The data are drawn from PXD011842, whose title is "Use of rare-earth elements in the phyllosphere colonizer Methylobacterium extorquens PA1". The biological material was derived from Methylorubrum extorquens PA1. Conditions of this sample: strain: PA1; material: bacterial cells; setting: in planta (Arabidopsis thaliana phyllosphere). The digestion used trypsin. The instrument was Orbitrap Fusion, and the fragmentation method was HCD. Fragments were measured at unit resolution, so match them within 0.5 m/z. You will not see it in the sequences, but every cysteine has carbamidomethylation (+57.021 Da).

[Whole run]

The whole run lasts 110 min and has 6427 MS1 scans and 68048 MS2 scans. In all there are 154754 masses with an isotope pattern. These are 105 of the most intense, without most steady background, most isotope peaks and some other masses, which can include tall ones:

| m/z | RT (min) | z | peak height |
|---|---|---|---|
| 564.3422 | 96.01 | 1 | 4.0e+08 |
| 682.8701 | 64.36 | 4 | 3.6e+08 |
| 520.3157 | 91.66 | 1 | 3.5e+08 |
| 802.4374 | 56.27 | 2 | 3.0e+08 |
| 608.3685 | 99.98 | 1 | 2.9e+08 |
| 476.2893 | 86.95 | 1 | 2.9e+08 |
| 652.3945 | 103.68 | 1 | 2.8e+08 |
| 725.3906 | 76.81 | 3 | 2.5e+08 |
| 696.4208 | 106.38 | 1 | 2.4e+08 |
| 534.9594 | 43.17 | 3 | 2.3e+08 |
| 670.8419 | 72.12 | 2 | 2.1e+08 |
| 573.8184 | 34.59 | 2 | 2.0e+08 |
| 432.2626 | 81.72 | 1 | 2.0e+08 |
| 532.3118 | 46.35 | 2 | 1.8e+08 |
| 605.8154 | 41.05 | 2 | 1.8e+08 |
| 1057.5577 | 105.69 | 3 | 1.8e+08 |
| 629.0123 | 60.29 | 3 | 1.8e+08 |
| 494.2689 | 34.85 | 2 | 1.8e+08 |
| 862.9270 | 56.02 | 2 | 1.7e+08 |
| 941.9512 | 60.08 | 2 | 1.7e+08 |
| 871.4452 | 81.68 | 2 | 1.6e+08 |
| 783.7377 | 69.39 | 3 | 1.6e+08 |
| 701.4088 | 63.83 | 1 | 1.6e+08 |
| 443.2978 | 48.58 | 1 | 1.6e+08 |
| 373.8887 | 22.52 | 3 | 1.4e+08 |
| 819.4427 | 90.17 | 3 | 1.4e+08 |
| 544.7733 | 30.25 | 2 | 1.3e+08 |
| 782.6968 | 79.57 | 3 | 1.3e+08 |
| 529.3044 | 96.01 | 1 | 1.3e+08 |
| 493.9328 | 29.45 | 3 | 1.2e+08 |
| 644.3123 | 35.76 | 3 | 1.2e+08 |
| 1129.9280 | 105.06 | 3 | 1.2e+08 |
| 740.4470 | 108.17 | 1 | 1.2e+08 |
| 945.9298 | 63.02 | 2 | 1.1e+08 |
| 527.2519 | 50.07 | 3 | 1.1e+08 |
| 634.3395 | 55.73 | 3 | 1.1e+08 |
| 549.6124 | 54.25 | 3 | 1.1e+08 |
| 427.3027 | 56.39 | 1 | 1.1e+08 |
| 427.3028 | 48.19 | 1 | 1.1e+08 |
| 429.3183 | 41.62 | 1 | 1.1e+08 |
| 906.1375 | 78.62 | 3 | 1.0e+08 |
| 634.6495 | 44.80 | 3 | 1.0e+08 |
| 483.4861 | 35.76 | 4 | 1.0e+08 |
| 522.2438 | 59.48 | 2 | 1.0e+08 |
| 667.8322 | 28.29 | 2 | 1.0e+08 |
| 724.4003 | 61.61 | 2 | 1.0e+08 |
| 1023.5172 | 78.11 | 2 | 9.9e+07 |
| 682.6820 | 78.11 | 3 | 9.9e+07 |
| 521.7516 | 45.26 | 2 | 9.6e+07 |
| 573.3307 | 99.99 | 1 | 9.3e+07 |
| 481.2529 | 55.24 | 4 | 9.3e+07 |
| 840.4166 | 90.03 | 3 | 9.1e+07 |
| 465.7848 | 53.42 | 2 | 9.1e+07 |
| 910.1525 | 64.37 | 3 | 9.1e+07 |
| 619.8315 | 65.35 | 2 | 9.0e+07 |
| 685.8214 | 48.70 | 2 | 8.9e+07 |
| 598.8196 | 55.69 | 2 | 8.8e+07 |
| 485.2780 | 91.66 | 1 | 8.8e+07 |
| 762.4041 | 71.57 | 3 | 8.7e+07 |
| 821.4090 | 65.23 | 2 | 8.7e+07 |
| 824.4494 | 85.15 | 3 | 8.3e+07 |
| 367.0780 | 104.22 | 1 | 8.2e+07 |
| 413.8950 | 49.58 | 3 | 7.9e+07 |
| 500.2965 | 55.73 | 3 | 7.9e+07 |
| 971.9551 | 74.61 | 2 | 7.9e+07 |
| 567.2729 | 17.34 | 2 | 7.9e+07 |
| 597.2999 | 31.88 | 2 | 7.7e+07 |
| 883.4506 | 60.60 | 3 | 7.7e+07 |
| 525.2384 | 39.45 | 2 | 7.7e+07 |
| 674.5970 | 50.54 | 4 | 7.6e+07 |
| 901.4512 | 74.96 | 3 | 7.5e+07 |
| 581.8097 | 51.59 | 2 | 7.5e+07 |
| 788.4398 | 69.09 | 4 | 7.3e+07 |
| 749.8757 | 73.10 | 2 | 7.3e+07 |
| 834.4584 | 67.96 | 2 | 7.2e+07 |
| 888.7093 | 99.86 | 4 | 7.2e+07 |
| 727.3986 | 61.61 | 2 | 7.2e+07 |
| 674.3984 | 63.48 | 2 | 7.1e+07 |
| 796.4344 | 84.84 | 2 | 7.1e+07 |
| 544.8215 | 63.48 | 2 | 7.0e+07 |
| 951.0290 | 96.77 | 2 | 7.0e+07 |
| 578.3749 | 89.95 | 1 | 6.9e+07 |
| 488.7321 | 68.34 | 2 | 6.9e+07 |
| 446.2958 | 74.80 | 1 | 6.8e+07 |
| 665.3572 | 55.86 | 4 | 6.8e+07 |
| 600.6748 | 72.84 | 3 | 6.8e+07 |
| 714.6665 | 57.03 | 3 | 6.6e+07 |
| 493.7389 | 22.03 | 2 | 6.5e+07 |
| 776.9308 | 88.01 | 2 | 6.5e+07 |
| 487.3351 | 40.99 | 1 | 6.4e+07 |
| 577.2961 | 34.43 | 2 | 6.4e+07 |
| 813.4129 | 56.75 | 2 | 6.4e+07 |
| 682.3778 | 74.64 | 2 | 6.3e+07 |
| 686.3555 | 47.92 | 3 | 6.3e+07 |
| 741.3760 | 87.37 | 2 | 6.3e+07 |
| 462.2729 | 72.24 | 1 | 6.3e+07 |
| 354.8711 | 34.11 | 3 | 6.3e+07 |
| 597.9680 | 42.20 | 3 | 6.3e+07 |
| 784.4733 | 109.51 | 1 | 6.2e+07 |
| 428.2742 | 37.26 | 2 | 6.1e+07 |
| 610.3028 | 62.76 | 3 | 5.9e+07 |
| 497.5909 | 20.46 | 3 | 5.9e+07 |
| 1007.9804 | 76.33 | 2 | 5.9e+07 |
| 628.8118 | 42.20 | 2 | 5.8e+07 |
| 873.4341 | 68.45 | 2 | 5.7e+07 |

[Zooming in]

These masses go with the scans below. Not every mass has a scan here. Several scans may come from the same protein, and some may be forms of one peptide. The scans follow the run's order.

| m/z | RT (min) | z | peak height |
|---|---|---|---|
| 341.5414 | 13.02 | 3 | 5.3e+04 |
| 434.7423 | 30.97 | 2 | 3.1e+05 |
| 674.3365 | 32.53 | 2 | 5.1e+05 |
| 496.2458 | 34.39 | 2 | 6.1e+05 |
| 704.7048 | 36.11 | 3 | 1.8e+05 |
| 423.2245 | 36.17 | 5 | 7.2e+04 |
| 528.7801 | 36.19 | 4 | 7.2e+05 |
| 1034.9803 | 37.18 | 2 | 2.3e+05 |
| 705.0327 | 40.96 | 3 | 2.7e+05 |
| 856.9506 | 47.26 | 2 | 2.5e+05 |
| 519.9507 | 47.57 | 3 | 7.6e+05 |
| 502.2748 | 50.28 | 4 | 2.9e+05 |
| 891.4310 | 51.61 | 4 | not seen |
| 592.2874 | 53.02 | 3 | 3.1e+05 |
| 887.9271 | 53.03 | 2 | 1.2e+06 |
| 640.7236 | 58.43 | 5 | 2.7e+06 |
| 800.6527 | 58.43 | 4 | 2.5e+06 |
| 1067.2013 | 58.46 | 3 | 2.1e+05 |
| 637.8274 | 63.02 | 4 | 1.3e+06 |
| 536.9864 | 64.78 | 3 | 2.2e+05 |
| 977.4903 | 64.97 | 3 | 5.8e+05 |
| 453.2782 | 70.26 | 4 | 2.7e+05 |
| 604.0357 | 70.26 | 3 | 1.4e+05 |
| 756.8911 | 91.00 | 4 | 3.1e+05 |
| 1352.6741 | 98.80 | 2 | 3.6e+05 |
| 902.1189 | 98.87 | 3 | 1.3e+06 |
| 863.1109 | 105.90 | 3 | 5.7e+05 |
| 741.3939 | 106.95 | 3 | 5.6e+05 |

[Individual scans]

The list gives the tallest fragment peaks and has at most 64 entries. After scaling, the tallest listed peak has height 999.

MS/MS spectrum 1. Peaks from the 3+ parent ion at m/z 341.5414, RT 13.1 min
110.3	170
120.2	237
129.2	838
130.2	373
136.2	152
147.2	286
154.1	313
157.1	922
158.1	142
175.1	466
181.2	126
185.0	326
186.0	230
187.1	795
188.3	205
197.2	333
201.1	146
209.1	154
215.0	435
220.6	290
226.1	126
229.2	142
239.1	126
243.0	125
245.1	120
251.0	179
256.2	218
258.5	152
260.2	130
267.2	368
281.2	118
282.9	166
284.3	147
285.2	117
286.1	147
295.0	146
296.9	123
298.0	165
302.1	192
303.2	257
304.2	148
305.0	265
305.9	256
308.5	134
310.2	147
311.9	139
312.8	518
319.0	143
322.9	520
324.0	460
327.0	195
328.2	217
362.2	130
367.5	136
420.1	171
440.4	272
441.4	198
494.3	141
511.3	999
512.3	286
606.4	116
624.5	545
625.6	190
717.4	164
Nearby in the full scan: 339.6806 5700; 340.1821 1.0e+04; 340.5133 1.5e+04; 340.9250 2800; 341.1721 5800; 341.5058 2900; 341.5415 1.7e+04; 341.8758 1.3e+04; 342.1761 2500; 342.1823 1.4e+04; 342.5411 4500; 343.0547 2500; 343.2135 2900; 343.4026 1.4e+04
Assigned peaks: {"157.1": "a2 or y1-H2O", "175.1": "y1", "185.0": "b2", "256.2": "y4^2+", "303.2": "y2", "312.8": "y5^2+", "362.2": "y6^2+", "440.4": "y3", "494.3": "b5-H2O or y4-NH3", "511.3": "y4", "624.5": "y5", "625.6": "y5 iso1"}
Assignment: ALDVIAHKR, probability 0.99

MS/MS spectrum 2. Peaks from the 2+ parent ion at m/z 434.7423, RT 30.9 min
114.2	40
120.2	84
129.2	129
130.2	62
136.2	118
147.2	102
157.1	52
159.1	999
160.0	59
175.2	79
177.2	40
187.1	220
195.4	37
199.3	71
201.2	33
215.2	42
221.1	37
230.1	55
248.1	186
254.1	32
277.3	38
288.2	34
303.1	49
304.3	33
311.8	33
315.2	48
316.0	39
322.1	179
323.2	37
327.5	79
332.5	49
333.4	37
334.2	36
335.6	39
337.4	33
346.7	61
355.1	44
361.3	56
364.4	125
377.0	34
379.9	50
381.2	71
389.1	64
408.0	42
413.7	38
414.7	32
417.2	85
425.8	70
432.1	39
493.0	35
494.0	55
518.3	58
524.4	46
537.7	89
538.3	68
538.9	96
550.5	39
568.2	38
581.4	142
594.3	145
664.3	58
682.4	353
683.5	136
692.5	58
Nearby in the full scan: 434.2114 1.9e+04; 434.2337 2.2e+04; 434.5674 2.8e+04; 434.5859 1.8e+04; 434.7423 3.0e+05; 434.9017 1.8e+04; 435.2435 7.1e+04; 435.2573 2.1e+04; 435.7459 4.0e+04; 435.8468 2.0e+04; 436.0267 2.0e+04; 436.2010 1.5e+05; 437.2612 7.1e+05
Assigned peaks: {"129.2": "y1-H2O", "136.2": "Y immonium", "147.2": "y1", "159.1": "a2", "187.1": "b2", "248.1": "y2", "288.2": "b3", "361.3": "y3", "524.4": "y4", "581.4": "y5", "682.4": "y6", "683.5": "y6 iso1"}
Assignment: SVTGYLTK, probability 0.99

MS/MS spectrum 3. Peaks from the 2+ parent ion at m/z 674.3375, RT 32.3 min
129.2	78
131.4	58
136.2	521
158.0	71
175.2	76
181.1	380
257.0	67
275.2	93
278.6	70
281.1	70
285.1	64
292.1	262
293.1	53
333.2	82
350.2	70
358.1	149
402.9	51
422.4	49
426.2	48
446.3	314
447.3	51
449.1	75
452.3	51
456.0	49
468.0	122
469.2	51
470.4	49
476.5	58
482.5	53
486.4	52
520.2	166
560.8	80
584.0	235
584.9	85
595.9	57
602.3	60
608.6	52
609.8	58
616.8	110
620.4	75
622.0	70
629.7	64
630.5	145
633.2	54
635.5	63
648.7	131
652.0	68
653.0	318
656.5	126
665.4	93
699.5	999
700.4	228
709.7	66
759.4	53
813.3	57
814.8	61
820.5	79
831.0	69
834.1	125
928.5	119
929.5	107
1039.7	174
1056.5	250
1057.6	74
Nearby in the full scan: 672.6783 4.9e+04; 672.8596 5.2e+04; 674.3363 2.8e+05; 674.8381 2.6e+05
Assigned peaks: {"175.2": "y1", "275.2": "b2-NH3", "292.1": "b2", "333.2": "y3", "446.3": "y4", "447.3": "y4 iso1", "584.0": "y11-H2O^2+", "602.3": "y6", "665.4": "precursor-H2O^2+", "699.5": "y7", "700.4": "y7 iso1", "928.5": "y9", "1056.5": "y10", "1057.6": "y10 iso1"}
Assignment: YQQNDPGVLASR, probability 0.99

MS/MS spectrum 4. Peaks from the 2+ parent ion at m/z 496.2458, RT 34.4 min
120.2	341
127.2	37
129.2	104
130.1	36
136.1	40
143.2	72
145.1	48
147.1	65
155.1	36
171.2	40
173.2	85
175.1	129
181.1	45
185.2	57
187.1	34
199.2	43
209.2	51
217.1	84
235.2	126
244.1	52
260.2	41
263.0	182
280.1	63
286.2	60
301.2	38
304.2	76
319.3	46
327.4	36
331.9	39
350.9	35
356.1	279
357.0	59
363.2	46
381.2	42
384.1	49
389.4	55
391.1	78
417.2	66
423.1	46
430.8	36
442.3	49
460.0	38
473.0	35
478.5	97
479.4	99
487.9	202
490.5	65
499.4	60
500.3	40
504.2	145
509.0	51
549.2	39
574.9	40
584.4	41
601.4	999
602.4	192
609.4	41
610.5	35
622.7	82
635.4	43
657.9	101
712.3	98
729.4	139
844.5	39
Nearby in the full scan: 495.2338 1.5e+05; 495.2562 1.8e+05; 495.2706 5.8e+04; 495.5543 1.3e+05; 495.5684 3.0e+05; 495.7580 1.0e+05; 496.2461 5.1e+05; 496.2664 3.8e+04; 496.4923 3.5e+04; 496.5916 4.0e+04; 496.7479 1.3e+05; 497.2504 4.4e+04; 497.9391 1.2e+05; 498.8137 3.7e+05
Assigned peaks: {"175.1": "y1", "235.2": "a2", "263.0": "b2", "286.2": "y2-H2O", "304.2": "y2", "363.2": "a3", "391.1": "b3", "417.2": "y3", "504.2": "y4", "584.4": "y5-NH3", "601.4": "y5", "602.4": "y5 iso1", "712.3": "y6-NH3", "729.4": "y6"}
Assignment: FDQPSIER, probability 0.99

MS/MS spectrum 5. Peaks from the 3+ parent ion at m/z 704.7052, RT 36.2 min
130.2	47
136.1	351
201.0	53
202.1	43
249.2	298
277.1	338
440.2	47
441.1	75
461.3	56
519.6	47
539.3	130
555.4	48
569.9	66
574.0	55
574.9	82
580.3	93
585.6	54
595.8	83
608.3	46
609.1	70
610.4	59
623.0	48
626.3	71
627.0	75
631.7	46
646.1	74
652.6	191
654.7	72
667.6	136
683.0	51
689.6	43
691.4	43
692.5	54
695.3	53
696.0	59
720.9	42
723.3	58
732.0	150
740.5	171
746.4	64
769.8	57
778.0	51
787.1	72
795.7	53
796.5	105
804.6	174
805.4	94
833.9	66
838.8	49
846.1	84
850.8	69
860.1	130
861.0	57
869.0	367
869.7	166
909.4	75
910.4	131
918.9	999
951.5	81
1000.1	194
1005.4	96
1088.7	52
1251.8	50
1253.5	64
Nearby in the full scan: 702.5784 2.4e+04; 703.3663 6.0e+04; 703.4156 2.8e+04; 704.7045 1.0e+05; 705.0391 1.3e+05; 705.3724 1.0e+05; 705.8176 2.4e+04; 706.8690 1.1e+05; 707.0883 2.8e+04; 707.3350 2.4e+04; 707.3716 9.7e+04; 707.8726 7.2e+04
Assigned peaks: {"136.1": "Y immonium", "249.2": "a2", "277.1": "b2", "440.2": "y3", "539.3": "y4", "626.3": "y10^2+", "652.6": "y5", "683.0": "y11^2+", "740.5": "y12^2+", "804.6": "y13^2+", "860.1": "y14-H2O^2+", "869.0": "y14^2+", "918.9": "y15^2+", "951.5": "y8", "1000.1": "y16^2+", "1088.7": "y9", "1251.8": "y10"}
Assignment: LYVEQDIYHNGQLVHRK, probability 0.99

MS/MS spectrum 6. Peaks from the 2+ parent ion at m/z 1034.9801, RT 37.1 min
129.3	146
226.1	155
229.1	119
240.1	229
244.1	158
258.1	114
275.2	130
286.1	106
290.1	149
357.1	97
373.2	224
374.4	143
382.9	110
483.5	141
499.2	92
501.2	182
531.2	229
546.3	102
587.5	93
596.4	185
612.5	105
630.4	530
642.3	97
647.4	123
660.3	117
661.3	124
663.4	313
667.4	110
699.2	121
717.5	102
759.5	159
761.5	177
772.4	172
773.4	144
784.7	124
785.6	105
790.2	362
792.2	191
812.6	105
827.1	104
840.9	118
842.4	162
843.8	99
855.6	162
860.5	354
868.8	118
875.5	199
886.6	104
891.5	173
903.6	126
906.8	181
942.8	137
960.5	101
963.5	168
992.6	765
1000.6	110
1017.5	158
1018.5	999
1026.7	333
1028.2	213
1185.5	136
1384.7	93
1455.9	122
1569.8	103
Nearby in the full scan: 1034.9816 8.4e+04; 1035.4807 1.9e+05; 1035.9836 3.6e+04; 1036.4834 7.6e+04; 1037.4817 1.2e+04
Assigned peaks: {"240.1": "b3-H2O", "258.1": "b3", "275.2": "y2", "501.2": "b6", "546.3": "y5", "596.4": "b7-H2O", "661.3": "y6", "667.4": "b8-H2O", "842.4": "y16^2+", "1185.5": "y11", "1384.7": "y13", "1455.9": "y14"}
Assignment: GSLAGDLAAQGEHNSDGDVQK, probability 0.99

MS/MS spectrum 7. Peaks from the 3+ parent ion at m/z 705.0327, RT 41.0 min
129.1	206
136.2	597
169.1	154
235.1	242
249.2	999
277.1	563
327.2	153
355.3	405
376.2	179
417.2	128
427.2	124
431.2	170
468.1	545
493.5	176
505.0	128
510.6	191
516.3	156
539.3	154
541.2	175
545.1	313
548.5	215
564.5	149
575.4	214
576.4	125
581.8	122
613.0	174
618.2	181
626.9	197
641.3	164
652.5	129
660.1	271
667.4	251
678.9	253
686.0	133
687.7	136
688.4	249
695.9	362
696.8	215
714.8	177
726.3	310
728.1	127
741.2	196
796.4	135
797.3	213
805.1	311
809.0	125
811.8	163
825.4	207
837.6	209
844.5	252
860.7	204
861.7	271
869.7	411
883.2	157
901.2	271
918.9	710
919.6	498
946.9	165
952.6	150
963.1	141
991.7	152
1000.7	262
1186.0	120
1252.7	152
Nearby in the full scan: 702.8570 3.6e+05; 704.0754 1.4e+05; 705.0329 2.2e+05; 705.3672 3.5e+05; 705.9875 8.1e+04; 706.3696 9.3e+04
Relative to scan 5, the neutral mass is about 0.98 Da heavier. Shared peaks include that scan's b2, y4, y5 and y15^2+.
Assigned peaks: {"129.1": "y1-H2O", "136.2": "Y immonium", "249.2": "a2", "277.1": "b2", "376.2": "b3", "539.3": "y4", "545.1": "y9^2+", "626.9": "y10^2+", "652.5": "y5", "667.4": "b11^2+ or y16^3+", "741.2": "y12^2+", "805.1": "y13^2+", "837.6": "y7 or b14^2+", "844.5": "b7-NH3", "869.7": "y14^2+", "918.9": "y15^2+", "952.6": "y8", "1000.7": "y16^2+", "1252.7": "y10"}
Assignment: LYVEQDIYHN[Deamidated]GQLVHRK, probability 0.95

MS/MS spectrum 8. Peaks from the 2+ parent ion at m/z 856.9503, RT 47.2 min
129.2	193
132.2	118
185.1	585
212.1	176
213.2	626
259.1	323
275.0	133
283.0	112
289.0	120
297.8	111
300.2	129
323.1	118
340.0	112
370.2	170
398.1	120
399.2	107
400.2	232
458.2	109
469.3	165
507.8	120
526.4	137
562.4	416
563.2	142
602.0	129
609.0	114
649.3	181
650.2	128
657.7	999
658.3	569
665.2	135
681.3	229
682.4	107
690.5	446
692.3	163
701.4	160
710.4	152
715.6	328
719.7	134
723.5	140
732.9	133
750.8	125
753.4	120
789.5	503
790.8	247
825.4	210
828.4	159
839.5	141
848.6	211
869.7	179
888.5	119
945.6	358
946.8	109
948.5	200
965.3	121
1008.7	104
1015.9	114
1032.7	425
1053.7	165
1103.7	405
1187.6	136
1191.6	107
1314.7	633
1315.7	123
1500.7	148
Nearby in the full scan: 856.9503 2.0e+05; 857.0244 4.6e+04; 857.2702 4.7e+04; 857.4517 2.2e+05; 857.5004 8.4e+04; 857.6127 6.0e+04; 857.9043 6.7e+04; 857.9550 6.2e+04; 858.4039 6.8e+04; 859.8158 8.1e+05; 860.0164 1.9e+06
Assigned peaks: {"185.1": "a2", "213.2": "b2", "289.0": "y3", "370.2": "y4-H2O", "562.4": "y6", "563.2": "y6 iso1", "657.7": "y14^2+", "681.3": "b7", "682.4": "b7 iso1", "690.5": "y7", "715.6": "y15^2+", "789.5": "y8", "825.4": "b9", "888.5": "y9", "945.6": "y10", "1032.7": "y11", "1103.7": "y12", "1314.7": "y14", "1315.7": "y14 iso1", "1500.7": "y16"}
Assignment: VIADPNASGVVQSSVGGR, probability 0.99

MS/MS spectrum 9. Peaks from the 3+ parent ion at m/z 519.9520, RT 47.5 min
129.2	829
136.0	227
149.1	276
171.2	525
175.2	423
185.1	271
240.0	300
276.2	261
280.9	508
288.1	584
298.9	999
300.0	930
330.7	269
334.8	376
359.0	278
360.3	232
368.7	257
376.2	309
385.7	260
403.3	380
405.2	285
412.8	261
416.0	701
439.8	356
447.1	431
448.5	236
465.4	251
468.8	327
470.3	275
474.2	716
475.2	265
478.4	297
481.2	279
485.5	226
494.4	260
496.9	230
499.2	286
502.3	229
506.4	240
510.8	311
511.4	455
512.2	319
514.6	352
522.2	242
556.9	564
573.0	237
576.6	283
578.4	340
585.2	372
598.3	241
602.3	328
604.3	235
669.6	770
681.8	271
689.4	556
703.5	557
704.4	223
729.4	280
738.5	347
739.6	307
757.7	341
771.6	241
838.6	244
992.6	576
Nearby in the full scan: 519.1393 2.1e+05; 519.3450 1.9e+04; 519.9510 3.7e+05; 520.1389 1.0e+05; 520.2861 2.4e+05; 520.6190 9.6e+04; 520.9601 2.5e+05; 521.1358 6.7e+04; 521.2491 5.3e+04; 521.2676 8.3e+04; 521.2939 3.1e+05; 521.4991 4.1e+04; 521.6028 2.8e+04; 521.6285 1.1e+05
Assigned peaks: {"129.2": "a1", "136.0": "b2^2+", "175.2": "y1", "288.1": "y2", "403.3": "y3", "474.2": "y4", "475.2": "y4 iso1", "481.2": "y9^2+ or b4-H2O", "499.2": "b4", "578.4": "b11^2+", "598.3": "b5", "602.3": "y5", "703.5": "y6", "704.4": "y6 iso1"}
Assignment: RNDLVASVTQADIR, probability 0.99

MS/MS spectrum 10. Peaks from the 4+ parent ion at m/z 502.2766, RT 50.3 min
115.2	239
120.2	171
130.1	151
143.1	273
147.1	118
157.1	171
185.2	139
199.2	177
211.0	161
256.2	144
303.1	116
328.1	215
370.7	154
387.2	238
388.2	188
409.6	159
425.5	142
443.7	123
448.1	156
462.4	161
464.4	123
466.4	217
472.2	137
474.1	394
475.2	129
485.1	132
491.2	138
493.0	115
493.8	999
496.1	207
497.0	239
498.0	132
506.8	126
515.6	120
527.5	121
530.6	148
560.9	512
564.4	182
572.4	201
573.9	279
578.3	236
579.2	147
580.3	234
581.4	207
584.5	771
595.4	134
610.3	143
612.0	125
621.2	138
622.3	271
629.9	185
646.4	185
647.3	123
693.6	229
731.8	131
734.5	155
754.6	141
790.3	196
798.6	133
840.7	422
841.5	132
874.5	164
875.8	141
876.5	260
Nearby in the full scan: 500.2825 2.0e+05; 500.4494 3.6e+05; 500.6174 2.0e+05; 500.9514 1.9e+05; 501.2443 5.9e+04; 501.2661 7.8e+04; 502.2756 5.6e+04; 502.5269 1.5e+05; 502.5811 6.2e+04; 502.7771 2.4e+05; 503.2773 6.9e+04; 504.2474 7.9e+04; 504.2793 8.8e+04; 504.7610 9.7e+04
Assigned peaks: {"157.1": "y1-H2O", "199.2": "a2", "256.2": "y2-H2O", "387.2": "y3", "425.5": "b8^2+", "474.1": "b9^2+", "734.5": "y6", "840.7": "y16^2+", "876.5": "y8"}
Assignment: PEVQAAPRPLAAAEM[Oxidation]AIVR, probability 0.45

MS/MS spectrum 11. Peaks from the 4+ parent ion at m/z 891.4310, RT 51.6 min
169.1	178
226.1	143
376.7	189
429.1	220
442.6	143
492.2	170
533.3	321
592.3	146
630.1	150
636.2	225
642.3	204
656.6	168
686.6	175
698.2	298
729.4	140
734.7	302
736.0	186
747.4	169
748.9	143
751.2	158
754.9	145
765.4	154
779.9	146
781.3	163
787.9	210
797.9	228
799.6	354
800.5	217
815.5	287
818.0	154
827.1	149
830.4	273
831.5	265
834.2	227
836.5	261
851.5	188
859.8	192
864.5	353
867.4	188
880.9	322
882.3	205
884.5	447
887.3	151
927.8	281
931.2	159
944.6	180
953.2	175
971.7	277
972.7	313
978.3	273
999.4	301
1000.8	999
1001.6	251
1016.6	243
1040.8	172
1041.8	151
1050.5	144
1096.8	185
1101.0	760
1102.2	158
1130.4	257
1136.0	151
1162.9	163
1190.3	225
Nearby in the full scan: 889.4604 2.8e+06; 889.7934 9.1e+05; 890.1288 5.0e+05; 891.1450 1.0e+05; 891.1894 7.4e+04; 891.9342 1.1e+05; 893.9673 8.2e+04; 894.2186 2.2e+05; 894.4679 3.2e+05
Assigned peaks: -
Assignment: not identified

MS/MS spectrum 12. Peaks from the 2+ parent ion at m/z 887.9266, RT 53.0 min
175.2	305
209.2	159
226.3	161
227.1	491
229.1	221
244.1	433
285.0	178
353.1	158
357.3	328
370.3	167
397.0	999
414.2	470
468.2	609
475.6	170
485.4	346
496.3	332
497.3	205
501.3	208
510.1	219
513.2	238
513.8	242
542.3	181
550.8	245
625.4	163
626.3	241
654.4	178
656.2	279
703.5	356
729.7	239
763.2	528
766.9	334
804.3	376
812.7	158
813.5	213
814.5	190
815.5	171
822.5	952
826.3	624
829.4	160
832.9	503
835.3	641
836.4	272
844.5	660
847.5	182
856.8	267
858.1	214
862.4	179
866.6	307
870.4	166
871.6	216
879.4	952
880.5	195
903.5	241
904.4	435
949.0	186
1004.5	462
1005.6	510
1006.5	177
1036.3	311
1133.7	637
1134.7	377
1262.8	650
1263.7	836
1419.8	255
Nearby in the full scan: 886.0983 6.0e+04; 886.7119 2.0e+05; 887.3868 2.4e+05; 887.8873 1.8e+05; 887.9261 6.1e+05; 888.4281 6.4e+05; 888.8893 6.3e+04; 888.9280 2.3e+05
Assigned peaks: {"175.2": "y1", "226.3": "b2-H2O", "227.1": "b2-NH3", "244.1": "b2", "357.3": "b3", "370.3": "y3-NH3", "414.2": "b4", "496.3": "b5-NH3", "501.3": "y4", "513.2": "b5", "625.4": "b6-NH3", "703.5": "y6", "879.4": "precursor-H2O^2+", "903.5": "y8", "1004.5": "y9", "1133.7": "y10", "1134.7": "y10 iso1", "1262.8": "y11"}
Assignment: QDLGVEETAESDNIVR, probability 0.99

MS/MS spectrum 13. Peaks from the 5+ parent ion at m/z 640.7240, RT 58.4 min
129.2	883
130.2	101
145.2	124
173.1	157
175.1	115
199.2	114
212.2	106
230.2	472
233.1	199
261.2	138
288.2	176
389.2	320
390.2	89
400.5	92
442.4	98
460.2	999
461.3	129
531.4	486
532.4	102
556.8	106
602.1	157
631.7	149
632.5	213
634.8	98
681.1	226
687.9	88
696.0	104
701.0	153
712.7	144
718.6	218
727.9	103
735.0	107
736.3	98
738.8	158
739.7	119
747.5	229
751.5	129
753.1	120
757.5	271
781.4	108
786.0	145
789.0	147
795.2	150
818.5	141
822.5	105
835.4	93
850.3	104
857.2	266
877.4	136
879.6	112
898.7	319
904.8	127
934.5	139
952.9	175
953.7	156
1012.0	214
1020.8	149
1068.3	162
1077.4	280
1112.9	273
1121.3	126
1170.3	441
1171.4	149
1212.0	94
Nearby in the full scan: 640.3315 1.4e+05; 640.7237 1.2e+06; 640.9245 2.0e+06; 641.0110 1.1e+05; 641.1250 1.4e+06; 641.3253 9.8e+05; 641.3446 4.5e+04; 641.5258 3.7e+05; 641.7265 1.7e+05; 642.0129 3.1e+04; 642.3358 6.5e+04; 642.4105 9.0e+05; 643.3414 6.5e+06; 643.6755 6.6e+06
Assigned peaks: {"175.1": "y1", "212.2": "b2-H2O", "230.2": "b2", "288.2": "y2", "389.2": "y3", "390.2": "y3 iso1", "442.4": "y4-H2O", "460.2": "y4", "461.3": "y4 iso1", "531.4": "y5", "532.4": "y5 iso1", "632.5": "y6", "701.0": "y13^2+", "747.5": "y7", "786.0": "y15^2+", "818.5": "y8", "850.3": "y16^2+ or y24-H2O^3+"}
Assignment: TKPYGSSLDDHLDAEVAREPSLADTAATIR, probability 0.99

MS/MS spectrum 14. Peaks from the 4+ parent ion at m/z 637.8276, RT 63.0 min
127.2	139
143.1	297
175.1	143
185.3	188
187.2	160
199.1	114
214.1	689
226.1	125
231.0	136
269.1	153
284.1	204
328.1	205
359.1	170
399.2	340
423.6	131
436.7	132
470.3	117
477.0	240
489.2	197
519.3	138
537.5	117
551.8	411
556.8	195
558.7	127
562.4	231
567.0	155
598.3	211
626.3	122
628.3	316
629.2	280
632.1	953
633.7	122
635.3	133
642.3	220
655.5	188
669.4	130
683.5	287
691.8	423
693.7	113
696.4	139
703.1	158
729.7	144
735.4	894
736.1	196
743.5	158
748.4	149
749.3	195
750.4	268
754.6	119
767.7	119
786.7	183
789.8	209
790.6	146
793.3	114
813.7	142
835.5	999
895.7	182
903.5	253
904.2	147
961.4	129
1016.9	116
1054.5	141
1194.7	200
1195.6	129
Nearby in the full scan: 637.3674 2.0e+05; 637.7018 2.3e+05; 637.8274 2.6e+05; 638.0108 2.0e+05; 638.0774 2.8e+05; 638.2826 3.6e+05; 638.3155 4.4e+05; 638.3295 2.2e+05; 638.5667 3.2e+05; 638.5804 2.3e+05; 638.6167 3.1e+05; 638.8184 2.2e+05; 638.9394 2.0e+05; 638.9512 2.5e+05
Assigned peaks: {"143.1": "b2", "175.1": "y1", "214.1": "b3", "628.3": "b7", "633.7": "precursor-H2O^4+", "655.5": "y5", "735.4": "y20^3+", "743.5": "b8", "961.4": "y17^2+", "1054.5": "y19^2+", "1194.7": "y10", "1195.6": "y10 iso1"}
Assignment: AAAMPGEDPATLKTPEELAPHFVR, probability 0.90

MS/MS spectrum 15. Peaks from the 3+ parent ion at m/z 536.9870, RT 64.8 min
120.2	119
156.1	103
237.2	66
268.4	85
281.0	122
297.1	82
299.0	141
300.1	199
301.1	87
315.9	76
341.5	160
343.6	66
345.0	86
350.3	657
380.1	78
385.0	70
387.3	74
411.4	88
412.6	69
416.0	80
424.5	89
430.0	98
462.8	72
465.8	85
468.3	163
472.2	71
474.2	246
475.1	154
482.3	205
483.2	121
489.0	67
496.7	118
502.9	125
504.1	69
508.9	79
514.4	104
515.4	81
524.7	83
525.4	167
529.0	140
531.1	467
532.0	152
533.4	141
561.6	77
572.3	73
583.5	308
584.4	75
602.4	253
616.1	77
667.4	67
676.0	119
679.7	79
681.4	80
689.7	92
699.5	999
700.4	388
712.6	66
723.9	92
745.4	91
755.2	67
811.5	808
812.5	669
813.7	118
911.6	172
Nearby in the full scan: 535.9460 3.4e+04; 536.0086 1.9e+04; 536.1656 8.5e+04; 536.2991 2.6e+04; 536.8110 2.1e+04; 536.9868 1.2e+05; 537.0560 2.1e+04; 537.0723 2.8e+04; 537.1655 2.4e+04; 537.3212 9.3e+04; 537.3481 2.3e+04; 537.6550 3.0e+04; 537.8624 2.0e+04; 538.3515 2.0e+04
Assigned peaks: {"350.3": "y6^2+", "387.3": "y3", "468.3": "b4", "531.1": "precursor-H2O^3+", "583.5": "b5", "602.4": "y5", "681.4": "y6-H2O", "699.5": "y6", "700.4": "y6 iso1", "811.5": "b7"}
Assignment: RIVVDLDVPQSVIR, probability 0.99

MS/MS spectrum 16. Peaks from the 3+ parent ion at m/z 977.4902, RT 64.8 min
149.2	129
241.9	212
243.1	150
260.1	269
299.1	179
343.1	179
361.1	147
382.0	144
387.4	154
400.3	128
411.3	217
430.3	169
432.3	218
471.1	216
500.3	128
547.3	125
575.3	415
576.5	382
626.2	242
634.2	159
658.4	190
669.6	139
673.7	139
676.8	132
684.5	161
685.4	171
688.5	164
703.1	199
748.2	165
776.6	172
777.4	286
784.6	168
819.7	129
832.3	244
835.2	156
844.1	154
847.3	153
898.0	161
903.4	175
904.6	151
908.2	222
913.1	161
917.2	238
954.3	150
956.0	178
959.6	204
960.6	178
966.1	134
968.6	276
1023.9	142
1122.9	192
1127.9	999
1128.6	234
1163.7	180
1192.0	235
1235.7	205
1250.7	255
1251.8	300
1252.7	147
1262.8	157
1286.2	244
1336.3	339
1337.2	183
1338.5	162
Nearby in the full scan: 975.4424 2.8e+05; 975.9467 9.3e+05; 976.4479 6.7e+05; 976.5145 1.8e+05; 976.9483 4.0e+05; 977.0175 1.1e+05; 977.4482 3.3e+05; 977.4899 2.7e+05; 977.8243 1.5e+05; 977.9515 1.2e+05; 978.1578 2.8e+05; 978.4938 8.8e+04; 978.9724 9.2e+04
Assigned peaks: {"260.1": "b2", "343.1": "b3-H2O", "361.1": "b3", "387.4": "y3", "685.4": "y6-H2O", "832.3": "y7", "835.2": "b16^2+", "903.4": "y8", "966.1": "y17^2+", "1127.9": "y20^2+", "1192.0": "y22^2+", "1336.3": "y25^2+"}
Assignment: MQTTSGAPILRQDLGVEETAESDNIVR, probability 0.90

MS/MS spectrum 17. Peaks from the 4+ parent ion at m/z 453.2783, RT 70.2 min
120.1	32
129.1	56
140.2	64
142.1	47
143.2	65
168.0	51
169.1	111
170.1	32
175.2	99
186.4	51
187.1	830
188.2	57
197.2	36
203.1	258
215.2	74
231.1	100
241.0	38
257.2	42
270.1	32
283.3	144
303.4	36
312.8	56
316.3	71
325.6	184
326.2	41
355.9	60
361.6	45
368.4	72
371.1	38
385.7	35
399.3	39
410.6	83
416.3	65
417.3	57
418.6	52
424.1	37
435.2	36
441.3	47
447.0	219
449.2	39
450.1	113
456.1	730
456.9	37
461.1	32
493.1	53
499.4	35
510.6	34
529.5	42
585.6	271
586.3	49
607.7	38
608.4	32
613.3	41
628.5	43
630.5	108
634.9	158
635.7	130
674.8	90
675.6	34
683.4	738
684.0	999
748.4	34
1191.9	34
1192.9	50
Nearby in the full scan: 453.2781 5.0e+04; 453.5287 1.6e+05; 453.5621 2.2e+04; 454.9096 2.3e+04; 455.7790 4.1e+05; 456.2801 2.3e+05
Assigned peaks: {"175.2": "y1", "187.1": "a2", "197.2": "b2-H2O", "215.2": "b2", "303.4": "y2", "316.3": "b3", "399.3": "y3-NH3", "416.3": "y3", "450.1": "y12-H2O^3+", "456.1": "y12^3+", "529.5": "y4", "585.6": "y10^2+", "630.5": "y5", "634.9": "y11^2+", "674.8": "y12-H2O^2+ or y12-NH3^2+", "683.4": "y12^2+"}
Assignment: TITEPVARALQTILKR, probability 0.99

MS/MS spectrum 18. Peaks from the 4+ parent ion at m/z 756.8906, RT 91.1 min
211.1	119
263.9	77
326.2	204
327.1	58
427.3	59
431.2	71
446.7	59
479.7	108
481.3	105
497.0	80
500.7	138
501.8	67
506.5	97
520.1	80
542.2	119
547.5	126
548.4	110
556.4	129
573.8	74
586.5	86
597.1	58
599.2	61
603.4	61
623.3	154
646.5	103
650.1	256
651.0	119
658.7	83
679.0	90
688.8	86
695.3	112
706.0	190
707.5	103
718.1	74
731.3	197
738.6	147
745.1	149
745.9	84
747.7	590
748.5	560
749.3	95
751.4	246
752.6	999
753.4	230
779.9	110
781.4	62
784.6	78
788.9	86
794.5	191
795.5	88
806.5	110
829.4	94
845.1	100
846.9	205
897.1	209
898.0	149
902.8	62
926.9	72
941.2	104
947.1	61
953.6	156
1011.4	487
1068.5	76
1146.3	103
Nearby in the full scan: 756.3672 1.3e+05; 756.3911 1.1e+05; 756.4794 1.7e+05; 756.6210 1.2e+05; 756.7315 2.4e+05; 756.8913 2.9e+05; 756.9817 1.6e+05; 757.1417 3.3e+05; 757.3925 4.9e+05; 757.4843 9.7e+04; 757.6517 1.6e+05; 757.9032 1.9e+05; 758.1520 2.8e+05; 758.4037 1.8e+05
Assigned peaks: {"481.3": "b6", "650.1": "y12^2+", "695.3": "b8", "707.5": "y13^2+", "752.6": "precursor-H2O^4+", "788.9": "y14^2+", "794.5": "b9", "795.5": "b9 iso1", "806.5": "b16^2+", "846.9": "y15^2+", "897.1": "y16^2+", "947.1": "b19-H2O^2+", "953.6": "y17^2+", "1011.4": "y18^2+"}
Assignment: SAGGHATLVPLDLTDYDAIDRLGAALNER, probability 0.90

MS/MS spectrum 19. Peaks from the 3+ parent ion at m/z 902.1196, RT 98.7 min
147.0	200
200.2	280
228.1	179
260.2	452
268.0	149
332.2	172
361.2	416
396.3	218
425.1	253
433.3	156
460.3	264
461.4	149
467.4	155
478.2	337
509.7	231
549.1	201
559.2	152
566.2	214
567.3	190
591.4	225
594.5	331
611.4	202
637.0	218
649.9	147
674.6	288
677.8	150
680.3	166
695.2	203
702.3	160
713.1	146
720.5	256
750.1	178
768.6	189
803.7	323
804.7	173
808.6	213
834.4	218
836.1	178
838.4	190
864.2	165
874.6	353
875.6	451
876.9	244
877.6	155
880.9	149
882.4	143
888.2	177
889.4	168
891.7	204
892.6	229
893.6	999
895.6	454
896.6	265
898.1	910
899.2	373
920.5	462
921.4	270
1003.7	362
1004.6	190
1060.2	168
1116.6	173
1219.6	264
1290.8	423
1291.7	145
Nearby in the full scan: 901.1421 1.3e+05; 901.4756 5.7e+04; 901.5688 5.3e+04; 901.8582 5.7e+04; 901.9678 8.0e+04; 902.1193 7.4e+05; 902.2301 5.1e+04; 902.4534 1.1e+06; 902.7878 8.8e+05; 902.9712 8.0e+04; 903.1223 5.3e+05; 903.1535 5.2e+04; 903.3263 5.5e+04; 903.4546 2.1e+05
Assigned peaks: {"147.0": "y1", "260.2": "y2", "361.2": "y3", "460.3": "y4 or b4-H2O", "478.2": "b4", "591.4": "b5", "594.5": "b11^2+", "674.6": "y6", "702.3": "b6-H2O", "720.5": "b6", "803.7": "y7", "804.7": "y7 iso1", "874.6": "y8", "920.5": "b8", "921.4": "b8 iso1", "1003.7": "y9", "1004.6": "y9 iso1", "1116.6": "b10", "1219.6": "y11", "1290.8": "y12", "1291.7": "y12 iso1"}
Assignment: FMQALEEAPVAQVASEEAEDVVTLK, probability 0.99

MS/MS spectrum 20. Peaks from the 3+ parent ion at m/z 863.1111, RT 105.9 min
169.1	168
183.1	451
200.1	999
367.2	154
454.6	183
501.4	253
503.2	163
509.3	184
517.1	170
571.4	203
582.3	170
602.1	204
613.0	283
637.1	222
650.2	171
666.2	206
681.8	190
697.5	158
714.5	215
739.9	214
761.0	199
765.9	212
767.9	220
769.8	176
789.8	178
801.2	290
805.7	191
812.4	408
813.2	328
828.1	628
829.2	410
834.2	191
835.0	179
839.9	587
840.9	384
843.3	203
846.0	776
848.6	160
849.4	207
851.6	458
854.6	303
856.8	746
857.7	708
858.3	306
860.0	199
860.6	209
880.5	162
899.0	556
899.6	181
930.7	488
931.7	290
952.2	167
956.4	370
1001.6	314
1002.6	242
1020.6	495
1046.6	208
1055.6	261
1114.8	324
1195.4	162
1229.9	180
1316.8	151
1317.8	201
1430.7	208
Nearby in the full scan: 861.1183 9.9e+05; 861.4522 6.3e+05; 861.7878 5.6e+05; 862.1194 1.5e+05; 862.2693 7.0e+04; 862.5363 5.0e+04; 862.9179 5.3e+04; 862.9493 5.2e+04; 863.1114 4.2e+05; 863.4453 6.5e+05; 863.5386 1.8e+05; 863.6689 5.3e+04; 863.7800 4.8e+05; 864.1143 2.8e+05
Assigned peaks: {"183.1": "b2-NH3", "200.1": "b2", "501.4": "y9^2+", "805.7": "y15-H2O^2+", "839.9": "y24^3+", "858.3": "b18^2+", "899.0": "y17^2+", "930.7": "y8", "956.4": "y18^2+", "1001.6": "y9", "1002.6": "y9 iso1", "1055.6": "y21^2+", "1114.8": "y10", "1229.9": "y11", "1316.8": "y12"}
Assignment: AQYDAGADPAVVLSDLAGFTHLVTR, probability 0.90

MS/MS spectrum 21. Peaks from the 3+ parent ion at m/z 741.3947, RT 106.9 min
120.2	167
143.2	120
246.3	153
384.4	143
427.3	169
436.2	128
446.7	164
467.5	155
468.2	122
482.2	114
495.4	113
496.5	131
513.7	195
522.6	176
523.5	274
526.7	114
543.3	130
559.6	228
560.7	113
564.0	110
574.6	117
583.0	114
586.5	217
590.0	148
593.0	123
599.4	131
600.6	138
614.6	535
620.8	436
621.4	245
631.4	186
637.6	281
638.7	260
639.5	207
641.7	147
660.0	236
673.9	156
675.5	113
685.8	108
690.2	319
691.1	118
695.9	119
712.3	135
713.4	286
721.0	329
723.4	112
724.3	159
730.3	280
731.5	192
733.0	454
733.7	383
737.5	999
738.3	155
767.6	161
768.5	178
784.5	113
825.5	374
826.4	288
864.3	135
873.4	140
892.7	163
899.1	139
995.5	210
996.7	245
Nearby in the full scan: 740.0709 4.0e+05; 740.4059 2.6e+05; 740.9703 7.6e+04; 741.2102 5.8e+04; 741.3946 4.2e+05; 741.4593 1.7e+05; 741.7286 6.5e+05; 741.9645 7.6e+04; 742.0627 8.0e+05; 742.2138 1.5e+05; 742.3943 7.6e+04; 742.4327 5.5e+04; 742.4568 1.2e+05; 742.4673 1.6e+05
Assigned peaks: {"120.2": "F immonium", "246.3": "y2", "427.3": "b4", "614.6": "b11^2+", "767.6": "b7", "768.5": "y6", "825.5": "y7", "995.5": "y9"}
Assignment: IANQLVQIAFEGLGMDYIAR, probability 0.90

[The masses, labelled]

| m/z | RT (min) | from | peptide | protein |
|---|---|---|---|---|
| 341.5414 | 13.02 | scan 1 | ALDVIAHKR | fbp |
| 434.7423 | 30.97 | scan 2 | SVTGYLTK | pqqE |
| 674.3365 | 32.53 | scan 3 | YQQNDPGVLASR | pqqE |
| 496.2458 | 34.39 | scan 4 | FDQPSIER | pqqE |
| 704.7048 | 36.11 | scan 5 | LYVEQDIYHNGQLVHRK | Uncharacterized protein (A0A1S1P0E1) |
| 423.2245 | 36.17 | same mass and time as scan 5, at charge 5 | LYVEQDIYHNGQLVHRK | Uncharacterized protein (A0A1S1P0E1) |
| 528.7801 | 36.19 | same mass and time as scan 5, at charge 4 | LYVEQDIYHNGQLVHRK | Uncharacterized protein (A0A1S1P0E1) |
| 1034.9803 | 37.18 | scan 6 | GSLAGDLAAQGEHNSDGDVQK | fbp |
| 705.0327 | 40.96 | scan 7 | LYVEQDIYHN[Deamidated]GQLVHRK | Uncharacterized protein (A0A1S1P0E1) |
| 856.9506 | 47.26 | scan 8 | VIADPNASGVVQSSVGGR | RND efflux transporter, MFP subunit (A0A2N9AQF8) |
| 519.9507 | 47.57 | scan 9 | RNDLVASVTQADIR | Insulinase family protein (A0A1S1P8R0) |
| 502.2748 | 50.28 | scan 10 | PEVQAAPRPLAAAEM[Oxidation]AIVR (only a guess) | dnaX, if the peptide is right |
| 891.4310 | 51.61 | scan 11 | not assigned | - |
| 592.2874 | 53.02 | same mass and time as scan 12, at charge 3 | QDLGVEETAESDNIVR | Uncharacterized protein (A0A1S1P0E1) |
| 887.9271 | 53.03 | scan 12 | QDLGVEETAESDNIVR | Uncharacterized protein (A0A1S1P0E1) |
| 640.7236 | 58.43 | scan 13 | TKPYGSSLDDHLDAEVAREPSLADTAATIR | fbp |
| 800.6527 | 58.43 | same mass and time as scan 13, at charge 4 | TKPYGSSLDDHLDAEVAREPSLADTAATIR | fbp |
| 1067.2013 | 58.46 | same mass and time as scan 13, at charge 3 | TKPYGSSLDDHLDAEVAREPSLADTAATIR | fbp |
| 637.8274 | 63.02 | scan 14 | AAAMPGEDPATLKTPEELAPHFVR | SDR family NAD(P)-dependent oxidoreductase (A0AAX3WQI0) |
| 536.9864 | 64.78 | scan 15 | RIVVDLDVPQSVIR | Insulinase family protein (A0A1S1P8R0) |
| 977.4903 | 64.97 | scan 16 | MQTTSGAPILRQDLGVEETAESDNIVR | Uncharacterized protein (A0A1S1P0E1) |
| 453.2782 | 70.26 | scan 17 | TITEPVARALQTILKR | Uncharacterized protein (A0A1S1P0E1) |
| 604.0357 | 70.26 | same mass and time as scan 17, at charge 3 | TITEPVARALQTILKR | Uncharacterized protein (A0A1S1P0E1) |
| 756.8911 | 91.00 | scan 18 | SAGGHATLVPLDLTDYDAIDRLGAALNER | SDR family NAD(P)-dependent oxidoreductase (A0AAX3WQI0) |
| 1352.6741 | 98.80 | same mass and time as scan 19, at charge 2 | FMQALEEAPVAQVASEEAEDVVTLK | fbp |
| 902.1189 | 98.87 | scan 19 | FMQALEEAPVAQVASEEAEDVVTLK | fbp |
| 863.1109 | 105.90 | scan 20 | AQYDAGADPAVVLSDLAGFTHLVTR | dnaX |
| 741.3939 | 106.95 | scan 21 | IANQLVQIAFEGLGMDYIAR | Insulinase family protein (A0A1S1P8R0) |

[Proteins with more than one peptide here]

- Scans 1, 6, 13 and 19: 4 peptides of Fructose-1,6-bisphosphatase class 1 (fbp, A9W1C8, Methylorubrum extorquens). These scans cover residues 2-31 and 47-101 of its 348 residues.
- Scans 2, 3 and 4: 3 peptides of Protease (pqqE, Q49145, Methylorubrum extorquens). These scans cover residues 477-484, 643-650 and 661-672 of its 709 residues.
- Scans 5, 7, 12, 16 and 17: 4 peptides of Uncharacterized protein (BK022_25520, A0A1S1P0E1, Methylorubrum extorquens). These scans cover residues 1-27, 33-49 and 53-68 of its 71 residues.
- Scans 9, 15 and 21: 3 peptides of Insulinase family protein (BK022_13045, A0A1S1P8R0, Methylorubrum extorquens). These scans cover residues 243-256 and 371-404 of its 427 residues.
- Scans 14 and 18: 2 peptides of SDR family NAD(P)-dependent oxidoreductase (KEC54_22170, A0AAX3WQI0, Methylorubrum extorquens). These scans cover residues 54-82 and 197-220 of its 247 residues.